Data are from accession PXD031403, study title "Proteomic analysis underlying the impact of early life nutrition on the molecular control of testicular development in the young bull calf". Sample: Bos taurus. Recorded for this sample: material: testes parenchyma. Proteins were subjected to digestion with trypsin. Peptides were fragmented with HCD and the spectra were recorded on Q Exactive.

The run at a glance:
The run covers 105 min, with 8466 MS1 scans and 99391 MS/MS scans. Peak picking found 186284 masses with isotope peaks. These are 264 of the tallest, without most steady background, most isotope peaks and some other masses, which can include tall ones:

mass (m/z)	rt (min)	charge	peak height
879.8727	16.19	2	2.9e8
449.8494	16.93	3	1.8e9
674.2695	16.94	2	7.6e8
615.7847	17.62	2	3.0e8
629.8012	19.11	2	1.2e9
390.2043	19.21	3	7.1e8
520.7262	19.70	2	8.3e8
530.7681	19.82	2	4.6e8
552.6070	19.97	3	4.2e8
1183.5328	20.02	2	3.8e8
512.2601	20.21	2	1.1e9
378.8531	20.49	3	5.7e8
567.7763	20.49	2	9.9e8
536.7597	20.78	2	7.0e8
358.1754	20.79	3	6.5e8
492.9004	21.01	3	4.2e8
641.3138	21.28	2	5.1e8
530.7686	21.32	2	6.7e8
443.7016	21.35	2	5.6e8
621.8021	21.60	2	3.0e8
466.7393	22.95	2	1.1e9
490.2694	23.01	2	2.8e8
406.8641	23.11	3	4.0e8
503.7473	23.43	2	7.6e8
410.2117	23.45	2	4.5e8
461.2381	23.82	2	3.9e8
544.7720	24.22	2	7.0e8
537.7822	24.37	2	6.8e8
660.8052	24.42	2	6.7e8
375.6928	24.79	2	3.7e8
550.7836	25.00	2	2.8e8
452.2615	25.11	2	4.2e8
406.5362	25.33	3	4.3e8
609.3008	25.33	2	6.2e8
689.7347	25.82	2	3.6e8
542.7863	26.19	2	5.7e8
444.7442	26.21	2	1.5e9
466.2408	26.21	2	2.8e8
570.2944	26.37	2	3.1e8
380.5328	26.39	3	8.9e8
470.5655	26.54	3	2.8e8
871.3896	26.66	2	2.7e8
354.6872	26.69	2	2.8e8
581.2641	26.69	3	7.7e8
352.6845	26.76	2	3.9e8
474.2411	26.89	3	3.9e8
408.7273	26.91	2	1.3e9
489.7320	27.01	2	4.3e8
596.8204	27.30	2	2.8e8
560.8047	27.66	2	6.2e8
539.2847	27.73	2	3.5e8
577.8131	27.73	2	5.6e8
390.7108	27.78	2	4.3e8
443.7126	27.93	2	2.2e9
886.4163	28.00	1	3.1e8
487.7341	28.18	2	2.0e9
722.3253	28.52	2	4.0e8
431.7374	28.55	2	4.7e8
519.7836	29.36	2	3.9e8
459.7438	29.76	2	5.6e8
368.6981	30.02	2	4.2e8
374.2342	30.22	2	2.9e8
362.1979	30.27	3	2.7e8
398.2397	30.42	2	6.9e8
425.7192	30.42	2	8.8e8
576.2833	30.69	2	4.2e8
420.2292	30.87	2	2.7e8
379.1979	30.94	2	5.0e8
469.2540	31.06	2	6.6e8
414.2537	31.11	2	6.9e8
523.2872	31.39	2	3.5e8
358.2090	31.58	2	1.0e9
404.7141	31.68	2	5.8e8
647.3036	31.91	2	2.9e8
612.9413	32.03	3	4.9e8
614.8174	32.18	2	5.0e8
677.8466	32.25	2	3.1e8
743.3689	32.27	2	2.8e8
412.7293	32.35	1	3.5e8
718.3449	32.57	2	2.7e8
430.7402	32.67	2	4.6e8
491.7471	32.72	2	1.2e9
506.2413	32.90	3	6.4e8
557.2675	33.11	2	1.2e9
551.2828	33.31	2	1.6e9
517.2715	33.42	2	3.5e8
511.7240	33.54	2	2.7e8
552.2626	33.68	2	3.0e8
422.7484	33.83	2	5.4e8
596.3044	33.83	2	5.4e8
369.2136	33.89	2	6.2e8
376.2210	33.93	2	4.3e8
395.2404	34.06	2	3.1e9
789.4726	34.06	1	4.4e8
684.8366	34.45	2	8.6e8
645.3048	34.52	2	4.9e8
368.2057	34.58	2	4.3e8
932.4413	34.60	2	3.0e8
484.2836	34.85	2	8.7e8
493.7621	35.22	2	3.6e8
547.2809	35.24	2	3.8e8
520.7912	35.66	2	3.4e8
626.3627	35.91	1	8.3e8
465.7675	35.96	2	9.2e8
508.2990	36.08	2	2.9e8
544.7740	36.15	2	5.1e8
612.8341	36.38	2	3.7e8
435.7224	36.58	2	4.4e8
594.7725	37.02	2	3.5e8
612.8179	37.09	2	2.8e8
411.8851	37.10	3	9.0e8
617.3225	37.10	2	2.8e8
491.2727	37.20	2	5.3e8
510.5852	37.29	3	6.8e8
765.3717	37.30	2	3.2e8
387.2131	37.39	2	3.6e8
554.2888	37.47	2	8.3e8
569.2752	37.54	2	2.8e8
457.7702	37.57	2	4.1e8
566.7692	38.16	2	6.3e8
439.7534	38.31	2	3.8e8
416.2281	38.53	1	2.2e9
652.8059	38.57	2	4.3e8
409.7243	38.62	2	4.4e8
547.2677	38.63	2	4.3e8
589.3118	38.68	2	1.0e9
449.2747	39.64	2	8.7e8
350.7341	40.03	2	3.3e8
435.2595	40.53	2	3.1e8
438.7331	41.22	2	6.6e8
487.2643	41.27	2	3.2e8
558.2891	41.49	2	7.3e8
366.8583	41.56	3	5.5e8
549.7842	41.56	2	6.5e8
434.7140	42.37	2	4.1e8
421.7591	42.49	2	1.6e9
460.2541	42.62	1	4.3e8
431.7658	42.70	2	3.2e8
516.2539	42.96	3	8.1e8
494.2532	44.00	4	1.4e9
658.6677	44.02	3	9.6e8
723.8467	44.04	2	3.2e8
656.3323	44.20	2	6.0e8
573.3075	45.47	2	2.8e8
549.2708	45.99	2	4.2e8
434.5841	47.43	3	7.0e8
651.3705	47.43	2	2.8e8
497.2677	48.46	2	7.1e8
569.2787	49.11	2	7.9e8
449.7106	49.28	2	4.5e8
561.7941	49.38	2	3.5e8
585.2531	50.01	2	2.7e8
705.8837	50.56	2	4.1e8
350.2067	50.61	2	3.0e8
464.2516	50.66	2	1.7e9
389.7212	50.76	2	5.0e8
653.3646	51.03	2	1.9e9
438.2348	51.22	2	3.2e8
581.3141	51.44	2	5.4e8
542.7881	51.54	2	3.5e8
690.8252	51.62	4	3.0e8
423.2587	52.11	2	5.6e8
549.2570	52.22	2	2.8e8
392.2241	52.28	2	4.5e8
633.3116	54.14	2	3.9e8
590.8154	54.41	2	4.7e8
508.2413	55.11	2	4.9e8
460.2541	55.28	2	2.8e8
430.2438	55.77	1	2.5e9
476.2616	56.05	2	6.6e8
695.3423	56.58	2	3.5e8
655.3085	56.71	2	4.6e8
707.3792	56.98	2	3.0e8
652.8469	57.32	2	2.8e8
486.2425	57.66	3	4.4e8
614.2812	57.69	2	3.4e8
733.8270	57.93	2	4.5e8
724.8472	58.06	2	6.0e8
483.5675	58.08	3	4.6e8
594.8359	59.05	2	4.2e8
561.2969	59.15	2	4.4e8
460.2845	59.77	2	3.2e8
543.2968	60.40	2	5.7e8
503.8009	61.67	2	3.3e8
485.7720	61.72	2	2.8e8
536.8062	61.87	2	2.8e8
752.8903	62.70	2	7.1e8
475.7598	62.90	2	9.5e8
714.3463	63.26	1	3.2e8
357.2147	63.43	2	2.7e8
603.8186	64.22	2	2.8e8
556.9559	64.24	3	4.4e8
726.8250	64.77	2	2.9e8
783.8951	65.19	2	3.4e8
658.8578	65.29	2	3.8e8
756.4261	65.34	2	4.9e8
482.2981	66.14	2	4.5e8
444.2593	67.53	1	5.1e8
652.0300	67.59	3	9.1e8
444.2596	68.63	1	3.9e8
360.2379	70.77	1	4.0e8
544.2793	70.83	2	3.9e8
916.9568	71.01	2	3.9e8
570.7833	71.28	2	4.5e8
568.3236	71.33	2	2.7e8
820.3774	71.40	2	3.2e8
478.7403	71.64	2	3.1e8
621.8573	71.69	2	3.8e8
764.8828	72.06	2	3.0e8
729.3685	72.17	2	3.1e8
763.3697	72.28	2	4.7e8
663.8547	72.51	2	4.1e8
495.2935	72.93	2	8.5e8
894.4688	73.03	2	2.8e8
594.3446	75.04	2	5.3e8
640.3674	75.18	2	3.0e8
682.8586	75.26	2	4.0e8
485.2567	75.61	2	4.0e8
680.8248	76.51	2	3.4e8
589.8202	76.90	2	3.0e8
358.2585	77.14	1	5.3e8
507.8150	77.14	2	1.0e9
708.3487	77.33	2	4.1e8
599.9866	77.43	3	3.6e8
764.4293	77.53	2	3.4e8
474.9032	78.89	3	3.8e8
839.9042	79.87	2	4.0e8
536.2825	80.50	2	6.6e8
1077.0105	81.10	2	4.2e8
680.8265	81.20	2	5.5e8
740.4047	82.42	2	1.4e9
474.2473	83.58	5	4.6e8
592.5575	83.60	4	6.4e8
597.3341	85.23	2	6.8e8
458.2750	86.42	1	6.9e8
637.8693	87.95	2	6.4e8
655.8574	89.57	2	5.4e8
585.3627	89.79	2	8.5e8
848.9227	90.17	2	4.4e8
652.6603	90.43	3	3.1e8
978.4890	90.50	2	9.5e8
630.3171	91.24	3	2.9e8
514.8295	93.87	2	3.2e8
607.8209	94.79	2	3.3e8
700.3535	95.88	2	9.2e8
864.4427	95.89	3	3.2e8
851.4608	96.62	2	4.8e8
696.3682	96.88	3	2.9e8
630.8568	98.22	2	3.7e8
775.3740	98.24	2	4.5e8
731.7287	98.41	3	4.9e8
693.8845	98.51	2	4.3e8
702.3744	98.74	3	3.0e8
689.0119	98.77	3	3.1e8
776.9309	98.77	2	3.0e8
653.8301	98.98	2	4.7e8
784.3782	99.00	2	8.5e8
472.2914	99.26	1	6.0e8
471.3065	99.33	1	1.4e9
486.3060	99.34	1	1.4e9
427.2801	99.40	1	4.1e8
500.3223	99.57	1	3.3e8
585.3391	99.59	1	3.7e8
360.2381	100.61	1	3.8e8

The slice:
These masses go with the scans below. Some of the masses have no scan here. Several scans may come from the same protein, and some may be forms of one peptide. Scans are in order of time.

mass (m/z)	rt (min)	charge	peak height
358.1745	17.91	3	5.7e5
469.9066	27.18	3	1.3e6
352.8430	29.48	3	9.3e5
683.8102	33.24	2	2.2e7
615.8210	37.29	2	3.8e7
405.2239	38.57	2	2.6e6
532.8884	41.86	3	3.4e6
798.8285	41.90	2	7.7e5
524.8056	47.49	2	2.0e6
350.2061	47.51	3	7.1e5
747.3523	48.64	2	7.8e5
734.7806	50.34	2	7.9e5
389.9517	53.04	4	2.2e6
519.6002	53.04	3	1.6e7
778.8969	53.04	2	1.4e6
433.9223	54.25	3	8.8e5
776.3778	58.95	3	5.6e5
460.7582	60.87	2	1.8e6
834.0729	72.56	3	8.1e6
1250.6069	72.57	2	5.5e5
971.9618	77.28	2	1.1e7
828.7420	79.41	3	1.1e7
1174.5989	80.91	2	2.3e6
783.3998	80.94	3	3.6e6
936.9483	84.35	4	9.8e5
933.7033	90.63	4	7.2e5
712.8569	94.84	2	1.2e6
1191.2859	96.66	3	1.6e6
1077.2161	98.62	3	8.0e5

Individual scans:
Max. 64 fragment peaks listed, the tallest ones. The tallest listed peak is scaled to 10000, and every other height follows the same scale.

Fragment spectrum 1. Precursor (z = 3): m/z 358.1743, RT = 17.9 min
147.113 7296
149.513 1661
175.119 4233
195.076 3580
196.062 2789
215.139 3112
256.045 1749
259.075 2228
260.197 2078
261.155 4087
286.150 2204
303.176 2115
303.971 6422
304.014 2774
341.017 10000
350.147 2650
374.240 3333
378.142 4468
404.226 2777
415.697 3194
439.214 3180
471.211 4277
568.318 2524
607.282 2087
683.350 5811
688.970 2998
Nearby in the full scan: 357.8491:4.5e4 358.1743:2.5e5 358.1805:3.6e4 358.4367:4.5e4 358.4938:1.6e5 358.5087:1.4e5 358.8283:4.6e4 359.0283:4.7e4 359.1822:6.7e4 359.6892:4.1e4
Identified fragments: 147.113 [y1 +K], 261.155 [y2 +N], 374.240 [y3 +L], 568.318 [y5 +GH], 683.350 [y6 +D], 415.697 [y7 2+ +M(+15.99)], 350.147 [b6 2+], 471.211 [y8-H2O 2+], 215.139 [a2]
Ranked matches:
1. LEM(+15.99)DGHLNK - very high

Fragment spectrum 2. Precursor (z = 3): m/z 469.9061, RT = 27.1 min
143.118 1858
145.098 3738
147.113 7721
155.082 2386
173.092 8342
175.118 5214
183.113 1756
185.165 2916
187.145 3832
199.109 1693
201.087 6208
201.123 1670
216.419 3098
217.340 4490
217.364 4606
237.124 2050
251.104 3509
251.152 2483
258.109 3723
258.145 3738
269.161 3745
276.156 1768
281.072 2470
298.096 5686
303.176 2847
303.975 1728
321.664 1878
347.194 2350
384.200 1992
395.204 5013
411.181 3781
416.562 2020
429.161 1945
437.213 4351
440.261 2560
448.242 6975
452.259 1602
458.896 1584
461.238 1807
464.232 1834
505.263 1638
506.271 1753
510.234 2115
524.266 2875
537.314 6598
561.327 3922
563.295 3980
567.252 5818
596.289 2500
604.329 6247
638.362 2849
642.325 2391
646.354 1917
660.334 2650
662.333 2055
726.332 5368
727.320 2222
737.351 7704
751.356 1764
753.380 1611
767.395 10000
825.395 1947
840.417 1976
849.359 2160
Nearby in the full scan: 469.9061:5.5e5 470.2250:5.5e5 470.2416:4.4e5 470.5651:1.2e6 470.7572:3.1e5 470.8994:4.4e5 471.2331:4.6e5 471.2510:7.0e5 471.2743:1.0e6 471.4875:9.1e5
Identified fragments: 147.113 [y1 +K], 505.263 [y4 +ETQ], 642.325 [y5 +H], 321.664 [y5 2+], 416.562 [y10 3+], 298.096 [b2 +C(+57.02)H], 411.181 [b3 +L], 524.266 [b4 +L], 258.145 [y2-NH3], 464.232 [precursor-NH3 3+]
Ranked matches:
1. C(+57.02)HLLIEHETQK - high
Probably mixed in: YKPESDELTAEK [z=3] - 276.156 [y2], 347.194 [y3], 448.242 [y4], 561.327 [y5], 849.359 [b7]

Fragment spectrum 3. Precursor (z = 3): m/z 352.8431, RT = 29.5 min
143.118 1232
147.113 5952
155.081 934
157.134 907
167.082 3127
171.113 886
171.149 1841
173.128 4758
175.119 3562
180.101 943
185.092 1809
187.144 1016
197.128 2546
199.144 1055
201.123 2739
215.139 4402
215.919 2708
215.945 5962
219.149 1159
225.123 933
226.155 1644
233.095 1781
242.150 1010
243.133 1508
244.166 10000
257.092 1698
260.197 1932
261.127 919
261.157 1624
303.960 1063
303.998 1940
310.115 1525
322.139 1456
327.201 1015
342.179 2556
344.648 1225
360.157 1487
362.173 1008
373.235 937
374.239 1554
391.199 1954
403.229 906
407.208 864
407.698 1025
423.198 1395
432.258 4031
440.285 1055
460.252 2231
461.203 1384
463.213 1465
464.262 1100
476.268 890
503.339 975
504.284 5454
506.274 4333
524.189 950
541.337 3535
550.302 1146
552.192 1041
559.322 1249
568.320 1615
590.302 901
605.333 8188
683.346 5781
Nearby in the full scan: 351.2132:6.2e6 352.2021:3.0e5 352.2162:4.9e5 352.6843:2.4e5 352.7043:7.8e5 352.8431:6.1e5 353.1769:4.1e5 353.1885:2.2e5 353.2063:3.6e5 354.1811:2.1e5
Compared with scan 1, the neutral mass is about 15.99 Da lighter. Shared peaks include scan 1's y1, y2, y3, y5 and y6. Moved by the same mass, divided by the ion's charge: that scan's y7 2+ to 407.698.
Identified fragments: 147.113 [y1 +K], 261.157 [y2 +N], 374.239 [y3 +L], 568.320 [y5 +GH], 683.346 [y6 +D], 342.179 [y6 2+], 407.698 [y7 2+ +M], 243.133 [b2 +LE], 463.213 [y8-H2O 2+], 225.123 [b2-H2O], 215.139 [a2], 310.115 [internal DGH], 423.198 [internal DGHL]
Ranked matches:
1. LEMDGHLNK - very high

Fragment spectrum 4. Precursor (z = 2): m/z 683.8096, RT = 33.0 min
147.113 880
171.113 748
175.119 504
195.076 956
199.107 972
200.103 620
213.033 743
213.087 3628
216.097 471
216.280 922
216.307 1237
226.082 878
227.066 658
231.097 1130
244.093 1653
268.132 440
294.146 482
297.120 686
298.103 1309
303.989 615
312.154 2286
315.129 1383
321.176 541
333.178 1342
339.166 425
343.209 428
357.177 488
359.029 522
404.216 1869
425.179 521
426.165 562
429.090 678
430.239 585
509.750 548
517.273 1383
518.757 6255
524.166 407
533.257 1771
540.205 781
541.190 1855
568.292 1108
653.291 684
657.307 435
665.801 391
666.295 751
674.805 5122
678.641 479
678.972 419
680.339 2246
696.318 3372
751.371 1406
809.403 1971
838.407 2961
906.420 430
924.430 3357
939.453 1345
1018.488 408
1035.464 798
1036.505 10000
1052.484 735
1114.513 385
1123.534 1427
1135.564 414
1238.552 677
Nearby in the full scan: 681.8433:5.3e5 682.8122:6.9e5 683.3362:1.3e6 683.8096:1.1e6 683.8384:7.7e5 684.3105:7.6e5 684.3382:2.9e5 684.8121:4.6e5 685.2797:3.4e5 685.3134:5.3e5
Identified fragments: 147.113 [y1 +K], 333.178 [y3 +GE], 404.216 [y4 +A], 533.257 [y5 +E], 696.318 [y6 +Y], 809.403 [y7 +L], 924.430 [y8 +D], 1052.484 [y9 +Q], 1123.534 [y10 +A], 1238.552 [y11 +D], 244.093 [b2 +QD], 315.129 [b3 +A], 906.420 [y8-H2O], 1035.464 [y9-NH3], 226.082 [b2-H2O], 227.066 [b2-NH3], 297.120 [b3-H2O], 298.103 [b3-NH3], 425.179 [b4-H2O], 426.165 [b4-NH3], 540.205 [b5-H2O], 541.190 [b5-NH3], 653.291 [b6-H2O], 216.097 [a2], 674.805 [precursor-H2O 2+], 200.103 [internal AQ], 357.177 [internal QDL]
Ranked matches:
1. QDAQDLYEAGEK - very high
Probably mixed in: ETVPTSAYSSPAR [z=2] - 175.119 [y1], 231.097 [b2], 343.209 [y3], 430.239 [y4], 517.273 [y5], 680.339 [y6], 751.371 [y7], 838.407 [y8], 939.453 [y9], 1036.505 [y10]

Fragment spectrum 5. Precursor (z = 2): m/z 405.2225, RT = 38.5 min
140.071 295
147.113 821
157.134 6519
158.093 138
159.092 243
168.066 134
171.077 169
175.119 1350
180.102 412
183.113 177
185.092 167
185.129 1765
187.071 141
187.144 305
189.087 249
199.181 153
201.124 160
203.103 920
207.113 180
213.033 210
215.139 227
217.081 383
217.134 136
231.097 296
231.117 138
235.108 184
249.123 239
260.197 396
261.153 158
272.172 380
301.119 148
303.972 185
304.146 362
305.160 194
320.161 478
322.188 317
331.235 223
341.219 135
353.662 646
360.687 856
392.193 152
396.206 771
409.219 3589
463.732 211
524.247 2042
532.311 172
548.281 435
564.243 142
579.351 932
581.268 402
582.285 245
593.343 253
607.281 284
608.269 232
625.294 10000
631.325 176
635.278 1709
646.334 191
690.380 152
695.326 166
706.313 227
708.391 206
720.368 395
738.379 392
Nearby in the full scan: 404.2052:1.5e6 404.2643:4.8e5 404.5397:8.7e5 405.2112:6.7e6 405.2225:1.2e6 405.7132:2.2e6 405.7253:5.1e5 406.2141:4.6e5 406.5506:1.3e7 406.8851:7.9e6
Identified fragments: 147.113 [y1 +K], 260.197 [y2 +I], 331.235 [y3 +A], 579.351 [y5 +TF], 708.391 [y6 +E], 231.097 [b2 +TE], 690.380 [y6-H2O], 203.103 [a2]
Ranked matches:
1. TETFAIK - high
Probably mixed in: ALTDSFR [z=2] - 175.119 [y1], 185.129 [b2], 322.188 [y2], 409.219 [y3], 524.247 [y4], 625.294 [y5], 738.379 [y6]

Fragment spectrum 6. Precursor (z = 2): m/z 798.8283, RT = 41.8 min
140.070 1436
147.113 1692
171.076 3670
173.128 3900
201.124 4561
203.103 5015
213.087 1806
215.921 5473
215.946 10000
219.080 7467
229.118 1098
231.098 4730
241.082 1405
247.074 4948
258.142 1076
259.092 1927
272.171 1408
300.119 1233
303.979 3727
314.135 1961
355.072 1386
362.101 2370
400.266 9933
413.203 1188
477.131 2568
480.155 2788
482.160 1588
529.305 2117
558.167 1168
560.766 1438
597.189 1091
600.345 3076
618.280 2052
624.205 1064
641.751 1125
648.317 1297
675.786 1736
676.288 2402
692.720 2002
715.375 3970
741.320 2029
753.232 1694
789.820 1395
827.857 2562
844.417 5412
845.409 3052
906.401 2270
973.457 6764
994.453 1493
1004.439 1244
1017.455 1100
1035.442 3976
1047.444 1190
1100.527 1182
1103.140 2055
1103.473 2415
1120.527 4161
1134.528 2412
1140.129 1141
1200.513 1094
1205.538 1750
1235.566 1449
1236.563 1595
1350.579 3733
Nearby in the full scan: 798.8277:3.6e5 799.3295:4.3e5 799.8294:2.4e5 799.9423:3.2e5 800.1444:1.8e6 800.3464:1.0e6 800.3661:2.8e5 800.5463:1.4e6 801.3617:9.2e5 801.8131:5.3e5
Identified fragments: 147.113 [y1 +K], 400.266 [y3 +PR], 529.305 [y4 +E], 600.345 [y5 +A], 715.375 [y6 +D], 844.417 [y7 +E], 973.457 [y8 +E], 1120.527 [y9 +F], 560.766 [y9 2+], 1235.566 [y10 +D], 618.280 [y10 2+], 1350.579 [y11 +D], 675.786 [y11 2+], 741.320 [y12 2+ +M], 247.074 [b2 +DM], 362.101 [b3 +D], 477.131 [b4 +D], 624.205 [b5 +F], 753.232 [b6 +E], 219.080 [a2], 789.820 [precursor-H2O 2+], 231.098 [internal EE-CO], 241.082 [internal EE-H2O], 259.092 [internal EE], 676.288 [y11 2+ isotope], 1236.563 [y10 isotope]
Ranked matches:
1. DMDDFEEDAEPRK - very high

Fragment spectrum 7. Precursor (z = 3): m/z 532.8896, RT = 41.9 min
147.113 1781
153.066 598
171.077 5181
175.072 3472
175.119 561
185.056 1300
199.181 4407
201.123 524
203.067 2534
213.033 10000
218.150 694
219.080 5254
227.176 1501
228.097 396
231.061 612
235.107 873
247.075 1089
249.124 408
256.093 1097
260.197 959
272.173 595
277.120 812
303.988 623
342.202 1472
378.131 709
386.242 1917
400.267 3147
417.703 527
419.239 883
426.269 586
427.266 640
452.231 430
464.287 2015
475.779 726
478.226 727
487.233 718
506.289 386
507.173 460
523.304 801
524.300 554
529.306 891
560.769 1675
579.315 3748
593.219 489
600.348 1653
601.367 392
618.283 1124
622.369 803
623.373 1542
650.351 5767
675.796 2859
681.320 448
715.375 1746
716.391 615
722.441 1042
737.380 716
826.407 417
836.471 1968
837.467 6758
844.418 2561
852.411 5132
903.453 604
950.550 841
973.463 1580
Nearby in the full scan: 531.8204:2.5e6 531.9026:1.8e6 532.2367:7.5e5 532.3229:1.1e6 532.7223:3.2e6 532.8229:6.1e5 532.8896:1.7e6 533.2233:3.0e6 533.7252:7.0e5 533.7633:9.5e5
The same neutral mass as scan 6, at another charge and at about the same time. The peaks in common include that scan's y4, y5, y6, y7, y8, y9 2+, y10 2+ and y11 2+.
Identified fragments: 147.113 [y1 +K], 400.267 [y3 +PR], 529.306 [y4 +E], 600.348 [y5 +A], 715.375 [y6 +D], 844.418 [y7 +E], 973.463 [y8 +E], 487.233 [y8 2+], 560.769 [y9 2+ +F], 618.283 [y10 2+ +D], 675.796 [y11 2+ +D], 247.075 [b2 +DM], 826.407 [y7-H2O], 478.226 [y8-H2O 2+], 219.080 [a2], 378.131 [internal DDF], 507.173 [internal DDFE]
Ranked matches:
1. DMDDFEEDAEPRK - very high

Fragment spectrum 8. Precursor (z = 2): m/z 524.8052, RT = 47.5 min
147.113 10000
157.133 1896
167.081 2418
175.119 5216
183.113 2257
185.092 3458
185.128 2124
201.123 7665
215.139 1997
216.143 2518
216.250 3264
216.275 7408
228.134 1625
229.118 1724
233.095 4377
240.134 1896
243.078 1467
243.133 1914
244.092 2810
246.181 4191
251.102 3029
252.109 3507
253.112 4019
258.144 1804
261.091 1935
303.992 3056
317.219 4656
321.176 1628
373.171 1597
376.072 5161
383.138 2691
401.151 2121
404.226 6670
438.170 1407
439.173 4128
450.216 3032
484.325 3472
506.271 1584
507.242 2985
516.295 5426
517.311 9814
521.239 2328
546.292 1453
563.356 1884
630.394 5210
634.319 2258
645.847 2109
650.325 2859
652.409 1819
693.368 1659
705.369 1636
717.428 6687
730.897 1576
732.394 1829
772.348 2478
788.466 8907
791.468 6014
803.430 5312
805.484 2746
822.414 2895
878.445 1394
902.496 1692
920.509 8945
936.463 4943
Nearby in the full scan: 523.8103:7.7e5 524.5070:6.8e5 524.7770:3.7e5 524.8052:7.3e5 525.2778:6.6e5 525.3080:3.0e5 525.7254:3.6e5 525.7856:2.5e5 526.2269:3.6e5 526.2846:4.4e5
Identified fragments: 147.113 [y1 +K], 246.181 [y2 +V], 317.219 [y3 +A], 563.356 [y5 +FV], 791.468 [y7 +DI], 920.509 [y8 +E], 258.144 [b2 +KE], 373.171 [b3 +D], 732.394 [b6 +IFV], 803.430 [b7 +A], 902.496 [b8 +V], 240.134 [b2-H2O], 516.295 [precursor-NH3 2+]
Ranked matches:
1. KEDIFVAVK - very high

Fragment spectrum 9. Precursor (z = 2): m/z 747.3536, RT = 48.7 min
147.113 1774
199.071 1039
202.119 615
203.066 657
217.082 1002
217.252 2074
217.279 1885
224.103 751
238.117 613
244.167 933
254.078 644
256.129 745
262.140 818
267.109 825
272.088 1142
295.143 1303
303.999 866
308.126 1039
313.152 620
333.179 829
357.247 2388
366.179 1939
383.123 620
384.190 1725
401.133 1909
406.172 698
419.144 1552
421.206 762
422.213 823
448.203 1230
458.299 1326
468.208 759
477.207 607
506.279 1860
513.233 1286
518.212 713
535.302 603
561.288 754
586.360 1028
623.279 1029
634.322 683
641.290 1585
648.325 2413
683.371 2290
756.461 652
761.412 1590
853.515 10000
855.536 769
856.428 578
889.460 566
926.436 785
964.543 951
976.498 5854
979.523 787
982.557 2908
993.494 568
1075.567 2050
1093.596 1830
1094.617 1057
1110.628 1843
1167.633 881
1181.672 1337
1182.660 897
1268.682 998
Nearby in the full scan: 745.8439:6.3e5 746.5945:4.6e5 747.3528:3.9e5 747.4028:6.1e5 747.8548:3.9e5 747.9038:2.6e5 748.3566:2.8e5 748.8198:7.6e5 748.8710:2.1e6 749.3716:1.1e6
Identified fragments: 147.113 [y1 +K], 262.140 [y2 +D], 333.179 [y3 +A], 448.203 [y4 +D], 561.288 [y5 +I], 648.325 [y6 +S], 761.412 [y7 +L], 889.460 [y8 +Q], 976.498 [y9 +S], 1075.567 [y10 +V], 203.066 [b2 +DS], 419.144 [b4 +SE], 518.212 [b5 +V], 272.088 [b3-H2O], 401.133 [b4-H2O]
Ranked matches:
1. DSSEVSQLSIDADK - very high
Probably mixed in: AGPSAQEPGIQTPLK [z=2] - 313.152 [b4], 384.190 [b5], 458.299 [y4], 586.360 [y5], 641.290 [b7], 756.461 [y7], 853.515 [y8], 982.557 [y9], 1268.682 [y12]

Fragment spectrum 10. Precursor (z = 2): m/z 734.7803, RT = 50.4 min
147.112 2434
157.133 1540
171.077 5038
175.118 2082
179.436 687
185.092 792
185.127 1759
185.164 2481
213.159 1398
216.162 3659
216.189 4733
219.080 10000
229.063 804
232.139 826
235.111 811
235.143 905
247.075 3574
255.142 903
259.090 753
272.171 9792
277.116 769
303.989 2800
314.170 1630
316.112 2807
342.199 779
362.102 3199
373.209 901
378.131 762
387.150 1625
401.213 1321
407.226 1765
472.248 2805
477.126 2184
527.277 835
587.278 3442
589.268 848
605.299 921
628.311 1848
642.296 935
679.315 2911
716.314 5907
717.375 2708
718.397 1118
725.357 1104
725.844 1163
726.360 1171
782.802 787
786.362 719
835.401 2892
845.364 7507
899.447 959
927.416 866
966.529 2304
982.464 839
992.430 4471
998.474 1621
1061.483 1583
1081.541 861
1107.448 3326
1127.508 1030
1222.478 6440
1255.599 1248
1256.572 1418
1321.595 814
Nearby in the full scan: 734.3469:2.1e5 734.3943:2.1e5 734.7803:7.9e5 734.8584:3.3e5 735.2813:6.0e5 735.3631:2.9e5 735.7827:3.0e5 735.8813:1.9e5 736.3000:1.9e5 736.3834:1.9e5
Against scan 6, the neutral mass is about 128.10 Da lighter. The peaks in common include that scan's b2, b3 and b4. Moved by the same mass: scan 6's y3 to 272.171 (y2 here), y4 to 401.213 (y3 here), y5 to 472.248 (y4 here), y6 to 587.278 (y5 here), y7 to 716.314 (y6 here).
Identified fragments: 175.118 [y1 +R], 272.171 [y2 +P], 401.213 [y3 +E], 472.248 [y4 +A], 587.278 [y5 +D], 716.314 [y6 +E], 845.364 [y7 +E], 992.430 [y8 +F], 1107.448 [y9 +D], 1222.478 [y10 +D], 247.075 [b2 +DM], 362.102 [b3 +D], 477.126 [b4 +D], 255.142 [y2-NH3], 229.063 [b2-H2O], 219.080 [a2], 259.090 [internal EE], 277.116 [internal FE], 316.112 [internal EDA], 378.131 [internal DDF]
Ranked matches:
1. DMDDFEEDAEPR - very high

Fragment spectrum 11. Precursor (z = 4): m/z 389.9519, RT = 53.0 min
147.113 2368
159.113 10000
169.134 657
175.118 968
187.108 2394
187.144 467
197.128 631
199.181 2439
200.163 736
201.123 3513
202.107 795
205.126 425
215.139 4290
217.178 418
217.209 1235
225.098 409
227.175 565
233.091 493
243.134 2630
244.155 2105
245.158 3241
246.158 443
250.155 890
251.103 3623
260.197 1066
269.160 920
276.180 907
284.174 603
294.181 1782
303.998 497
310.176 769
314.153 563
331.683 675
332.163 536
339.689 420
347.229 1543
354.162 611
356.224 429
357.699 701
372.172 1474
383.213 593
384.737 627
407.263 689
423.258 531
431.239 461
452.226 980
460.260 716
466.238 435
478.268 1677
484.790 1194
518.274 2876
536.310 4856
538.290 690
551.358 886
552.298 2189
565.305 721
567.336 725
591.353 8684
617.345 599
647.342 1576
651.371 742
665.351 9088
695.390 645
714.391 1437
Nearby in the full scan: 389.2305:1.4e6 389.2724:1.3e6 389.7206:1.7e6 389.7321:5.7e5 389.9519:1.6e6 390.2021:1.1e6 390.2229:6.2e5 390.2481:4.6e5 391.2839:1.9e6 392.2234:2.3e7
Identified fragments: 147.113 [y1 +K], 284.174 [y2 +H], 431.239 [y3 +F], 518.274 [y4 +S], 617.345 [y5 +V], 714.391 [y6 +P], 357.699 [y6 2+], 251.103 [a2]
Ranked matches:
1. DYLSHQVPVSFHK - high

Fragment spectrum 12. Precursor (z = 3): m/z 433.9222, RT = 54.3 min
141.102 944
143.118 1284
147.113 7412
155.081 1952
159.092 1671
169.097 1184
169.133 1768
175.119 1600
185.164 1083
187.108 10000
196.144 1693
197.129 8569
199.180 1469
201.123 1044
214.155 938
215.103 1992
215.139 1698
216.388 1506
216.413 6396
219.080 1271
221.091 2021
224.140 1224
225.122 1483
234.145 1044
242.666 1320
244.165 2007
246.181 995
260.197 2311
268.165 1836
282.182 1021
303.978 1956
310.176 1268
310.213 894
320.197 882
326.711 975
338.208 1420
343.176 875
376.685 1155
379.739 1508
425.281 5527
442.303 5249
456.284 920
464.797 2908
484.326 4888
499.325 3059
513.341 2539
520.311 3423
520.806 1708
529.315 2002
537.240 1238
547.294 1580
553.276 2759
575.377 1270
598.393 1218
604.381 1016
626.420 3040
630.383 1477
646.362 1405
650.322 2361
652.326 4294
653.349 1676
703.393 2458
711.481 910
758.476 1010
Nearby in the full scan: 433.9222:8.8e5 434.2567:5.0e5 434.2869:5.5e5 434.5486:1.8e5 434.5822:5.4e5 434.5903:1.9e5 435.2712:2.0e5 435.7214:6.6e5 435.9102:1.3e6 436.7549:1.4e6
Identified fragments: 147.113 [y1 +K], 260.197 [y2 +I], 630.383 [y5 +QEL], 758.476 [y6 +K], 379.739 [y6 2+], 464.797 [y8 2+ +GL], 529.315 [y9 2+ +E], 456.284 [y8-NH3 2+], 520.311 [y9-H2O 2+], 520.806 [y9-NH3 2+], 225.122 [b2-H2O], 653.349 [b6-NH3], 215.139 [a2]
Ranked matches:
1. EIEGLKQELIK - very high

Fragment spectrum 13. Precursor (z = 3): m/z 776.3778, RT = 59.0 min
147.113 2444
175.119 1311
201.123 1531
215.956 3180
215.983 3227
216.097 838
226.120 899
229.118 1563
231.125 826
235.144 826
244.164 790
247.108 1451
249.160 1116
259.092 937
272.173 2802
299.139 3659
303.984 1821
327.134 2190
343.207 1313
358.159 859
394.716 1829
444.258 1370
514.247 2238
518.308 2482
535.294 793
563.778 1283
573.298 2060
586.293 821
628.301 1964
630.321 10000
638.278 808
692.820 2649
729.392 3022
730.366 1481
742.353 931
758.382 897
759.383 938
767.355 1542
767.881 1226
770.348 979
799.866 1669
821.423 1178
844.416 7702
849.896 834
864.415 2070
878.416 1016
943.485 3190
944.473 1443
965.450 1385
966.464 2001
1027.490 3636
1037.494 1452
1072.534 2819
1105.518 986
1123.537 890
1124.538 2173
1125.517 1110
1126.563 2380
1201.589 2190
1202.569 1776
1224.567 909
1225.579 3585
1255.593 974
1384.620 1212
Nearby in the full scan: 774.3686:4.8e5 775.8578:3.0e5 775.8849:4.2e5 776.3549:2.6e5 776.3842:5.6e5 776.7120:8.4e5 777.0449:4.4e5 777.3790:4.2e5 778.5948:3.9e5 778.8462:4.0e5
Identified fragments: 175.119 [y1 +R], 272.173 [y2 +P], 343.207 [y3 +A], 444.258 [y4 +T], 573.298 [y5 +E], 630.321 [y6 +G], 729.392 [y7 +V], 844.416 [y8 +D], 943.485 [y9 +V], 1072.534 [y10 +E], 1201.589 [y11 +E], 864.415 [b8], 1027.490 [b9 +Y], 514.247 [b9 2+], 1126.563 [b10 +V], 563.778 [b10 2+], 1255.593 [b11 +E], 628.301 [b11 2+], 1384.620 [b12 +E], 692.820 [b12 2+], 742.353 [b13 2+ +V], 799.866 [b14 2+ +D], 201.123 [internal SL], 229.118 [internal VE], 259.092 [internal EE], 358.159 [internal VEE]
Ranked matches:
1. KHPDADSLYVEEVDVGETAPR - very high

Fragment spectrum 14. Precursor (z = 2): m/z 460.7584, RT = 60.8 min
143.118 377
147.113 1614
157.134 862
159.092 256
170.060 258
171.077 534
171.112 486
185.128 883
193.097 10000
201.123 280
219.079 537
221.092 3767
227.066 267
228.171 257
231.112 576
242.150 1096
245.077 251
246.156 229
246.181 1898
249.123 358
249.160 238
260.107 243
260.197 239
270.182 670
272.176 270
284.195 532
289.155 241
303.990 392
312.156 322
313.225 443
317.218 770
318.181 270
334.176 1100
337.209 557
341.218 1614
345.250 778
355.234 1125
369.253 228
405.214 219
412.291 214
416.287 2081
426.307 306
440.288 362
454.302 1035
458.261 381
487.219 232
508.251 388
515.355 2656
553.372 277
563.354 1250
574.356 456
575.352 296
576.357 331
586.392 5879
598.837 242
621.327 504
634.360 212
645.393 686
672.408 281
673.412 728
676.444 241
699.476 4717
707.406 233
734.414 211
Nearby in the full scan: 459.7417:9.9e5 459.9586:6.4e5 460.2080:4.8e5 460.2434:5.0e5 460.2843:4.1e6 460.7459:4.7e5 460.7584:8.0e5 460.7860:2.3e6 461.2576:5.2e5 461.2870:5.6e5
Against scan 8, this peptide measures about 128.09 Da lighter. The peaks in common include scan 8's y1, y2, y3 and y5. Moved by the same mass: scan 8's b3 to 245.077 (b2 here).
Identified fragments: 147.113 [y1 +K], 246.181 [y2 +V], 317.218 [y3 +A], 416.287 [y4 +V], 563.354 [y5 +F], 676.444 [y6 +I], 245.077 [b2 +ED], 228.171 [y2-H2O], 227.066 [b2-H2O], 487.219 [b4-H2O]
Ranked matches:
1. EDIFVAVK - high
Probably mixed in: GYLAVAVVK [z=2] - 221.092 [b2], 334.176 [b3], 345.250 [y3], 405.214 [b4], 515.355 [y5], 586.392 [y6], 699.476 [y7]

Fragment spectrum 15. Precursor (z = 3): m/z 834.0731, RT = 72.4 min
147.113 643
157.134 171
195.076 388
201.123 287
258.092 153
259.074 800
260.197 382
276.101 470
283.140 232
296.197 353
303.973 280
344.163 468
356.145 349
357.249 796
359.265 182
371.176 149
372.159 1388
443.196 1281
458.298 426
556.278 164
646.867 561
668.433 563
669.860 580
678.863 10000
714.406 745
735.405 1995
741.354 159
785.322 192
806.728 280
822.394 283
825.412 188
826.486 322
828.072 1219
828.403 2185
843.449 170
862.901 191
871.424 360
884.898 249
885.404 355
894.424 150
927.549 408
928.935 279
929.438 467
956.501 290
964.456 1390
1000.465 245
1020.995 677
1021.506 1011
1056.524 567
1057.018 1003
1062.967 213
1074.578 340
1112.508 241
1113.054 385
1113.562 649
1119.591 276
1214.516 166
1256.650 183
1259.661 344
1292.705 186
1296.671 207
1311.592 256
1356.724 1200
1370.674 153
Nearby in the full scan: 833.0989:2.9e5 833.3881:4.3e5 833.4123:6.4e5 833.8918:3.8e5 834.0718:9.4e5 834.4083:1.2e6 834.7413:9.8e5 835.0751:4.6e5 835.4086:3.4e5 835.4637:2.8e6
Identified fragments: 147.113 [y1 +K], 260.197 [y2 +L], 359.265 [y3 +V], 714.406 [y6 +PEE], 843.449 [y7 +E], 1119.591 [y9 +YL], 1256.650 [y10 +H], 871.424 [y14 2+], 928.935 [y15 2+ +D], 964.456 [y16 2+ +A], 1020.995 [y17 2+ +I], 1056.524 [y18 2+ +A], 1113.054 [y19 2+ +I], 276.101 [b2 +QM(+15.99)], 862.901 [y14-NH3 2+], 258.092 [b2-H2O], 259.074 [b2-NH3], 371.176 [b3-H2O], 372.159 [b3-NH3], 443.196 [b4-NH3], 556.278 [b5-NH3], 741.354 [b7-H2O], 1112.508 [b10-H2O], 884.898 [b15-H2O 2+], 1062.967 [b18-NH3 2+], 828.072 [precursor-H2O 3+], 828.403 [precursor-NH3 3+], 356.145 [internal EPE], 885.404 [b15-H2O 2+ isotope], 929.438 [y15 2+ isotope], 1021.506 [y17 2+ isotope], 1057.018 [y18 2+ isotope], 1113.562 [y19 2+ isotope]
Ranked matches:
1. QM(+15.99)IAIADENQNHYLEPEEVLK - very high

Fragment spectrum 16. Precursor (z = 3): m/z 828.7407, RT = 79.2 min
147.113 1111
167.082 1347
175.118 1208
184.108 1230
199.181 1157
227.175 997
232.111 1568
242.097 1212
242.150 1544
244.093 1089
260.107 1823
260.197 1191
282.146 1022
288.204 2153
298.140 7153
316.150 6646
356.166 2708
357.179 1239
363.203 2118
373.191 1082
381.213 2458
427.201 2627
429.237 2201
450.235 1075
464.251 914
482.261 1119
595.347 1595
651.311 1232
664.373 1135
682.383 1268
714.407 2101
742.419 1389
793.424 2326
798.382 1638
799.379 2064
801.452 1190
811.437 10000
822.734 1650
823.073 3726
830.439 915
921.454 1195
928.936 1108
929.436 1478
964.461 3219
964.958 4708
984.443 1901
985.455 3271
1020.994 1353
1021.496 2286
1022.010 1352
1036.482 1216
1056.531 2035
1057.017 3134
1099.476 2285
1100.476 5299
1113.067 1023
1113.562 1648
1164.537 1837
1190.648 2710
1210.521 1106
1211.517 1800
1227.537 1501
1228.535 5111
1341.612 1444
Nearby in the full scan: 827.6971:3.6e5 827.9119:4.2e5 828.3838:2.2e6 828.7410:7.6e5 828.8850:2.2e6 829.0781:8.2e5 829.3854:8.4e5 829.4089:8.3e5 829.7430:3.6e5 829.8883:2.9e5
Relative to scan 15, this peptide measures about 16.00 Da lighter. The peaks in common include scan 15's y1, y2, y6, y15 2+, y16 2+, y17 2+, y18 2+ and y19 2+. Shifted by that mass: scan 15's b2 to 260.107.
Identified fragments: 147.113 [y1 +K], 260.197 [y2 +L], 714.407 [y6], 928.936 [y15 2+], 964.461 [y16 2+ +A], 1020.994 [y17 2+ +I], 1056.531 [y18 2+ +A], 1113.067 [y19 2+ +I], 260.107 [b2 +QM], 373.191 [b3 +I], 798.382 [y13-NH3 2+], 242.097 [b2-H2O], 356.166 [b3-NH3], 427.201 [b4-NH3], 1211.517 [b11-NH3], 232.111 [a2], 822.734 [precursor-H2O 3+], 823.073 [precursor-NH3 3+], 929.436 [y15 2+ isotope], 964.958 [y16 2+ isotope], 1021.496 [y17 2+ isotope], 1113.562 [y19 2+ isotope]
Ranked matches:
1. QMIAIADENQNHYLEPEEVLK - high
Probably mixed in: DSLLQDGEFTM(+15.99)DLR [z=2] - 175.118 [y1], 288.204 [y2], 316.150 [b3], 429.237 [b4], 651.311 [y5], 984.443 [y8], 1099.476 [y9], 1227.537 [y10]

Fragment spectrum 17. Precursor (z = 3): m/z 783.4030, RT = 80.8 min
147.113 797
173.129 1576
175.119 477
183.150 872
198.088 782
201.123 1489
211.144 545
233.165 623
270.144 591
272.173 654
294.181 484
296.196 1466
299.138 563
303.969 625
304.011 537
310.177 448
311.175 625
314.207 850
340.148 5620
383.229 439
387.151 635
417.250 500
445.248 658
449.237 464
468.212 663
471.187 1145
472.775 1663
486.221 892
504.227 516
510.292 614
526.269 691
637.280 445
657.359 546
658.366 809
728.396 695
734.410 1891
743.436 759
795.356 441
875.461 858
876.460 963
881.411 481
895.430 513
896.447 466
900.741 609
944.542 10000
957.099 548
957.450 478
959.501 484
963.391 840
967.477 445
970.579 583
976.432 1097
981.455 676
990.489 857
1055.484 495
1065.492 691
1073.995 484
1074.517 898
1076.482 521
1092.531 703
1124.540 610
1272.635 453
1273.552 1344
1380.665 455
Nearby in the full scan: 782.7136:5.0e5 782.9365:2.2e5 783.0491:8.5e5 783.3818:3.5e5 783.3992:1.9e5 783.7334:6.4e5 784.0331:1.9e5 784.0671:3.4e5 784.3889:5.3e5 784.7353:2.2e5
Identified fragments: 147.113 [y1 +K], 449.237 [y5], 734.410 [y8 +TAI], 944.542 [y10 +PI], 472.775 [y10 2+], 504.227 [b5], 963.391 [b9], 1076.482 [b10 +I], 201.123 [y2-NH3], 387.151 [b4-H2O], 486.221 [b5-H2O], 1273.552 [b12-H2O], 383.229 [internal PITA]
Ranked matches:
1. TDSTVSENEIQSIPITAISSGAK - high
Probably mixed in: VTSVDGHSLASSNTDFAFSLYK [z=3] - 310.177 [y2], 510.292 [y4], 657.359 [y5], 728.396 [y6], 896.447 [b9], 990.489 [y8]

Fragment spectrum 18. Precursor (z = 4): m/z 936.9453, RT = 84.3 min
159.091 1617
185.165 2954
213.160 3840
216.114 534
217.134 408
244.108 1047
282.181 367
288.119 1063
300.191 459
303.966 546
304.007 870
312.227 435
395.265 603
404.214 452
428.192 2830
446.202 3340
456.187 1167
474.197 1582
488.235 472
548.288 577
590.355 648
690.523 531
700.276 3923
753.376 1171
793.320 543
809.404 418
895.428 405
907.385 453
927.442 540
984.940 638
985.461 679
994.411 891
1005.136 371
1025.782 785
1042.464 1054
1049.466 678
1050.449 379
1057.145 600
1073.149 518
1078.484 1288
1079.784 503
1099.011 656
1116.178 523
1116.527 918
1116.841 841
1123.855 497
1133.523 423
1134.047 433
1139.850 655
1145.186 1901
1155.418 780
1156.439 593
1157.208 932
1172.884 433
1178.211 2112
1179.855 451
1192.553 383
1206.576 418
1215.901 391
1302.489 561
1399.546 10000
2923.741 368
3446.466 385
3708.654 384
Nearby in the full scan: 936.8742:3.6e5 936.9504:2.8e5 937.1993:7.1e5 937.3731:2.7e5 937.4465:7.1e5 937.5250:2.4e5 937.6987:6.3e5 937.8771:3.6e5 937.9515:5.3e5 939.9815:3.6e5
Identified fragments: 404.214 [y4], 809.404 [y7 +LYE], 927.442 [y16 2+], 984.940 [y17 2+ +D], 1042.464 [y18 2+ +D], 1099.011 [y19 2+ +L], 1025.782 [y27 3+], 1049.466 [y28 3+ +A], 1078.484 [y29 3+ +S], 1116.178 [y30 3+ +L], 1145.186 [y31 3+ +S], 1178.211 [y32 3+ +V], 1215.901 [y33 3+ +L], 213.160 [b2 +VL], 312.227 [b3 +V], 1157.208 [b32 3+], 185.165 [a2], 282.181 [internal LVS-H2O], 300.191 [internal LVS]
Ranked matches:
1. VLVSLSAGGRDESNYLDDALM(+15.99)RQDAQDLYEAGEK - high

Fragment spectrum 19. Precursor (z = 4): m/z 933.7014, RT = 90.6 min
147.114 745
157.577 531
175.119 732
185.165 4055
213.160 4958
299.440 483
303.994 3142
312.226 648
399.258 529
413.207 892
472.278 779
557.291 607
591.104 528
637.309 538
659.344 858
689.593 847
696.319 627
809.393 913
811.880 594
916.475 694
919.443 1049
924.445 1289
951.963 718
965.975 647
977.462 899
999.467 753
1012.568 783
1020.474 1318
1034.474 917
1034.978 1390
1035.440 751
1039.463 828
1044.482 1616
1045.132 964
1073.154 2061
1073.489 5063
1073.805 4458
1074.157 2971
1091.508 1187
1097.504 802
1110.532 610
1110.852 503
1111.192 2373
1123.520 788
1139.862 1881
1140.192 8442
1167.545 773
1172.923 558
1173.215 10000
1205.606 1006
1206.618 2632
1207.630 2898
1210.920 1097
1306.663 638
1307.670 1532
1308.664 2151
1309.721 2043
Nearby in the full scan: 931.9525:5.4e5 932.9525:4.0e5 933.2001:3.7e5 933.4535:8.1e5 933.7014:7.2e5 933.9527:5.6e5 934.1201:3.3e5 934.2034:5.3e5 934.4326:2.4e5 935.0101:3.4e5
Identified fragments: 147.114 [y1 +K], 696.319 [y6], 809.393 [y7 +L], 924.445 [y8 +D], 1123.520 [y10 +AQ], 919.443 [y16 2+], 1034.474 [y18 2+ +DD], 1020.474 [y27 3+], 1073.154 [y29 3+ +SA], 1110.852 [y30 3+ +L], 1139.862 [y31 3+ +S], 213.160 [b2 +VL], 312.226 [b3 +V], 399.258 [b4 +S], 185.165 [a2], 1034.978 [y18 2+ isotope], 1073.489 [y29 3+ isotope], 1111.192 [y30 3+ isotope], 1140.192 [y31 3+ isotope]
Ranked matches:
1. VLVSLSAGGRDESNYLDDALMRQDAQDLYEAGEK as its M+3 isotope - high

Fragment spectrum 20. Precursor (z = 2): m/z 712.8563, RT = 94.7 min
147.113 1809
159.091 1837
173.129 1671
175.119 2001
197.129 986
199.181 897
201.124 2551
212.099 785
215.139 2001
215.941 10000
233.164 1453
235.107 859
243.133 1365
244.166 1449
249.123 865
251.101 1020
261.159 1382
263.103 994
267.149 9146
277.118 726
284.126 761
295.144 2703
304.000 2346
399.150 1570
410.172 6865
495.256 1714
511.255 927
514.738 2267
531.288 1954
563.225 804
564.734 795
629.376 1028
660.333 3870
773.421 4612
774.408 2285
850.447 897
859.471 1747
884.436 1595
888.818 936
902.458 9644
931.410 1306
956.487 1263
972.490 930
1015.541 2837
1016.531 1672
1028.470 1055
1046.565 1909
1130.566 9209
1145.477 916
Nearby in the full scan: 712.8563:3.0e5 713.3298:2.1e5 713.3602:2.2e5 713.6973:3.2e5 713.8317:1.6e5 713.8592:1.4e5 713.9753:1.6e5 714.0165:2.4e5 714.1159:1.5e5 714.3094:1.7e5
Identified fragments: 175.119 [y1 +R], 531.288 [y4 +NLE], 660.333 [y5 +E], 773.421 [y6 +L], 902.458 [y7 +E], 1015.541 [y8 +I], 1130.566 [y9 +D], 295.144 [b2 +FF], 410.172 [b3 +D], 267.149 [a2], 215.139 [internal IE-CO], 235.107 [internal FD-CO], 243.133 [internal IE], 263.103 [internal FD]
Ranked matches:
1. FFDIELENLER - very high

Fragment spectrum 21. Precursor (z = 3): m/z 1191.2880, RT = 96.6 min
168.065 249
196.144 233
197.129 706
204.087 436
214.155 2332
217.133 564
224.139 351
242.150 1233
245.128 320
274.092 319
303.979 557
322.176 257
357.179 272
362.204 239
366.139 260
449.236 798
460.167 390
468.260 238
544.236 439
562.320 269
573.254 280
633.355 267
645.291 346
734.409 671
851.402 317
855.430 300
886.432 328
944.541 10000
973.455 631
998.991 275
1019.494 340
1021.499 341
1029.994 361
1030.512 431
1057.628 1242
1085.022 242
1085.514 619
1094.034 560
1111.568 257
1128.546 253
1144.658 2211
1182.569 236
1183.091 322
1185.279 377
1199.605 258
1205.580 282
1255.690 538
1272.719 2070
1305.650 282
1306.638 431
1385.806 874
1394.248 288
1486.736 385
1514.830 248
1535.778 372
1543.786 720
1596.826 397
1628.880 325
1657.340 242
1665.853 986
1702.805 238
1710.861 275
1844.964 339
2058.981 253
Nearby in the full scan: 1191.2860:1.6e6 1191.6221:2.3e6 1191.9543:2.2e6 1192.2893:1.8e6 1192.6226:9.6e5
Compared with scan 17, this peptide measures about 1223.65 Da heavier. Shared peaks include that scan's y5, y8 and y10.
Identified fragments: 362.204 [y4], 449.236 [y5 +S], 562.320 [y6 +I], 633.355 [y7 +A], 734.409 [y8 +T], 944.541 [y10 +PI], 1057.628 [y11 +I], 1144.658 [y12 +S], 1272.719 [y13 +Q], 1385.806 [y14 +I], 1628.880 [y16 +NE], 1844.964 [y18 +SE], 1394.248 [y27 2+], 1543.786 [y30 2+ +PSD], 1665.853 [y32 2+ +PF], 242.150 [b2 +QI], 886.432 [b8], 1094.034 [b20 2+], 1255.690 [y13-NH3], 1657.340 [y32-NH3 2+], 224.139 [b2-H2O], 322.176 [b3-NH3], 468.260 [b4-H2O], 1710.861 [b16-NH3], 1085.022 [b20-H2O 2+], 1085.514 [b20-NH3 2+], 1305.650 [b24-H2O 2+], 1596.826 [b30-H2O 2+], 214.155 [a2], 1185.279 [precursor-H2O 3+], 217.133 [internal PF-CO], 245.128 [internal PF], 357.179 [internal NEI], 460.167 [internal SENE], 645.291 [internal PFPSDT]
Ranked matches:
1. QIPFPSDTPLKTDSTVSENEIQSIPITAISSGAK - very high

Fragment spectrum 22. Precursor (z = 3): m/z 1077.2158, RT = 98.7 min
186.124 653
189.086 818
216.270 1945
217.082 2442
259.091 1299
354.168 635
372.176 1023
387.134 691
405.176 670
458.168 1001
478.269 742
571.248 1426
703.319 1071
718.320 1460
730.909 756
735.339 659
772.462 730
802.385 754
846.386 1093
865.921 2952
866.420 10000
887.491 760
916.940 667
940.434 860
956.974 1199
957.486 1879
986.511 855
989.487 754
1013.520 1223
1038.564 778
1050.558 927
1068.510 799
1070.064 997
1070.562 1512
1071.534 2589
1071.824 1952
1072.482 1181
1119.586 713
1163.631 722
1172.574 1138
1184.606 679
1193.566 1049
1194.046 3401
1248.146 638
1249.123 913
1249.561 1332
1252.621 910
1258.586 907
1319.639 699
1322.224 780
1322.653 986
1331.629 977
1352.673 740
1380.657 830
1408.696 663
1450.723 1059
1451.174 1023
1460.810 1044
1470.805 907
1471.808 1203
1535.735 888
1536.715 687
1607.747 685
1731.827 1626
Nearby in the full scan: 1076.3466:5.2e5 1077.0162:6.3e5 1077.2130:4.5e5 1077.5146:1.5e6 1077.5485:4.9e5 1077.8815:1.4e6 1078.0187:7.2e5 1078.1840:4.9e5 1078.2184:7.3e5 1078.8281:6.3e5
Identified fragments: 772.462 [y6], 887.491 [y7 +D], 1050.558 [y8 +Y], 1163.631 [y9 +L], 1460.810 [y12 +PTV], 730.909 [y12 2+], 956.974 [y16 2+], 1013.520 [y17 2+ +L], 1070.064 [y18 2+ +I], 1119.586 [y19 2+ +V], 1248.146 [y21 2+ +EQ], 1450.723 [y25 2+], 217.082 [b2 +SE], 735.339 [b7], 189.086 [a2], 1071.534 [precursor-NH3 3+], 405.176 [internal FEQ], 1070.562 [y18 2+ isotope]
Ranked matches:
1. SELSGNFEQVILGM(+15.99)M(+15.99)TPTVLYDVQELRK - high

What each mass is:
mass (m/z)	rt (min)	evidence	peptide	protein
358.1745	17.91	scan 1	LEM(+15.99)DGHLNK	SDF4
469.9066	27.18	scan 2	C(+57.02)HLLIEHETQK	STK10
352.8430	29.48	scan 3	LEMDGHLNK	SDF4
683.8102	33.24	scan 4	QDAQDLYEAGEK	ANXA4
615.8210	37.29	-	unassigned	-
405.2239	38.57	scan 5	TETFAIK	ROBO1
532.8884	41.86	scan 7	DMDDFEEDAEPRK	SDF4
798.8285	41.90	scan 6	DMDDFEEDAEPRK	SDF4
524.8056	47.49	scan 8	KEDIFVAVK	COPG
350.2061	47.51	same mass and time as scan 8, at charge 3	KEDIFVAVK	COPG
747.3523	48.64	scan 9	DSSEVSQLSIDADK	STK10
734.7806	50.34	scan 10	DMDDFEEDAEPR	SDF4
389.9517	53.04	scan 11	DYLSHQVPVSFHK	COPG
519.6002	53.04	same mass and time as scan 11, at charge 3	DYLSHQVPVSFHK	COPG
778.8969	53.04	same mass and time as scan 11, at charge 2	DYLSHQVPVSFHK	COPG
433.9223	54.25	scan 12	EIEGLKQELIK	AIMP1
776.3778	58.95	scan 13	KHPDADSLYVEEVDVGETAPR	AIMP1
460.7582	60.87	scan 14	EDIFVAVK	COPG
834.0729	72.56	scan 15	QM(+15.99)IAIADENQNHYLEPEEVLK	SDF4
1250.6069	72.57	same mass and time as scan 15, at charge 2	QM(+15.99)IAIADENQNHYLEPEEVLK	SDF4
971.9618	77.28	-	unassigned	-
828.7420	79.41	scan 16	QMIAIADENQNHYLEPEEVLK	SDF4
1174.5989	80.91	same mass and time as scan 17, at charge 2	TDSTVSENEIQSIPITAISSGAK	AIMP1
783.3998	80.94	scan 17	TDSTVSENEIQSIPITAISSGAK	AIMP1
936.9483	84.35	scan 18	VLVSLSAGGRDESNYLDDALM(+15.99)RQDAQDLYEAGEK	ANXA4
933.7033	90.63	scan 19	VLVSLSAGGRDESNYLDDALMRQDAQDLYEAGEK as its M+3 isotope	ANXA4
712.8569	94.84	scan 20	FFDIELENLER	STK10
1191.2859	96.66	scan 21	QIPFPSDTPLKTDSTVSENEIQSIPITAISSGAK	AIMP1
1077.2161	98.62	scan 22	SELSGNFEQVILGM(+15.99)M(+15.99)TPTVLYDVQELRK	ANXA4

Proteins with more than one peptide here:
- Scans 1, 3, 6, 7, 10, 15 and 16: 4 peptides of 45 kDa calcium-binding protein (SDF4, Q3ZBZ1). These scans cover residues 60-68, 79-91 and 314-334 of its 355 residues.
- Scans 2, 9 and 20: 3 peptides of Serine/threonine-protein kinase 10 (STK10, E1BK52). These scans cover residues 343-356, 606-616 and 886-896 of its 966 residues.
- Scans 4, 18, 19 and 22: 3 peptides of Annexin A4 (ANXA4, P13214). These scans cover residues 70-97 and 151-184 of its 319 residues.
- Scans 8, 11 and 14: 3 peptides of Coatomer protein complex, subunit gamma 1 (COPG, Q0V888). These scans cover residues 384-392 and 570-582 of its 616 residues.
- Scans 12, 13, 17 and 21: 4 peptides of Aminoacyl tRNA synthetase complex interacting multifunctional protein 1 (AIMP1, Q3ZBX5). These scans cover residues 67-77, 86-119 and 177-197 of its 322 residues.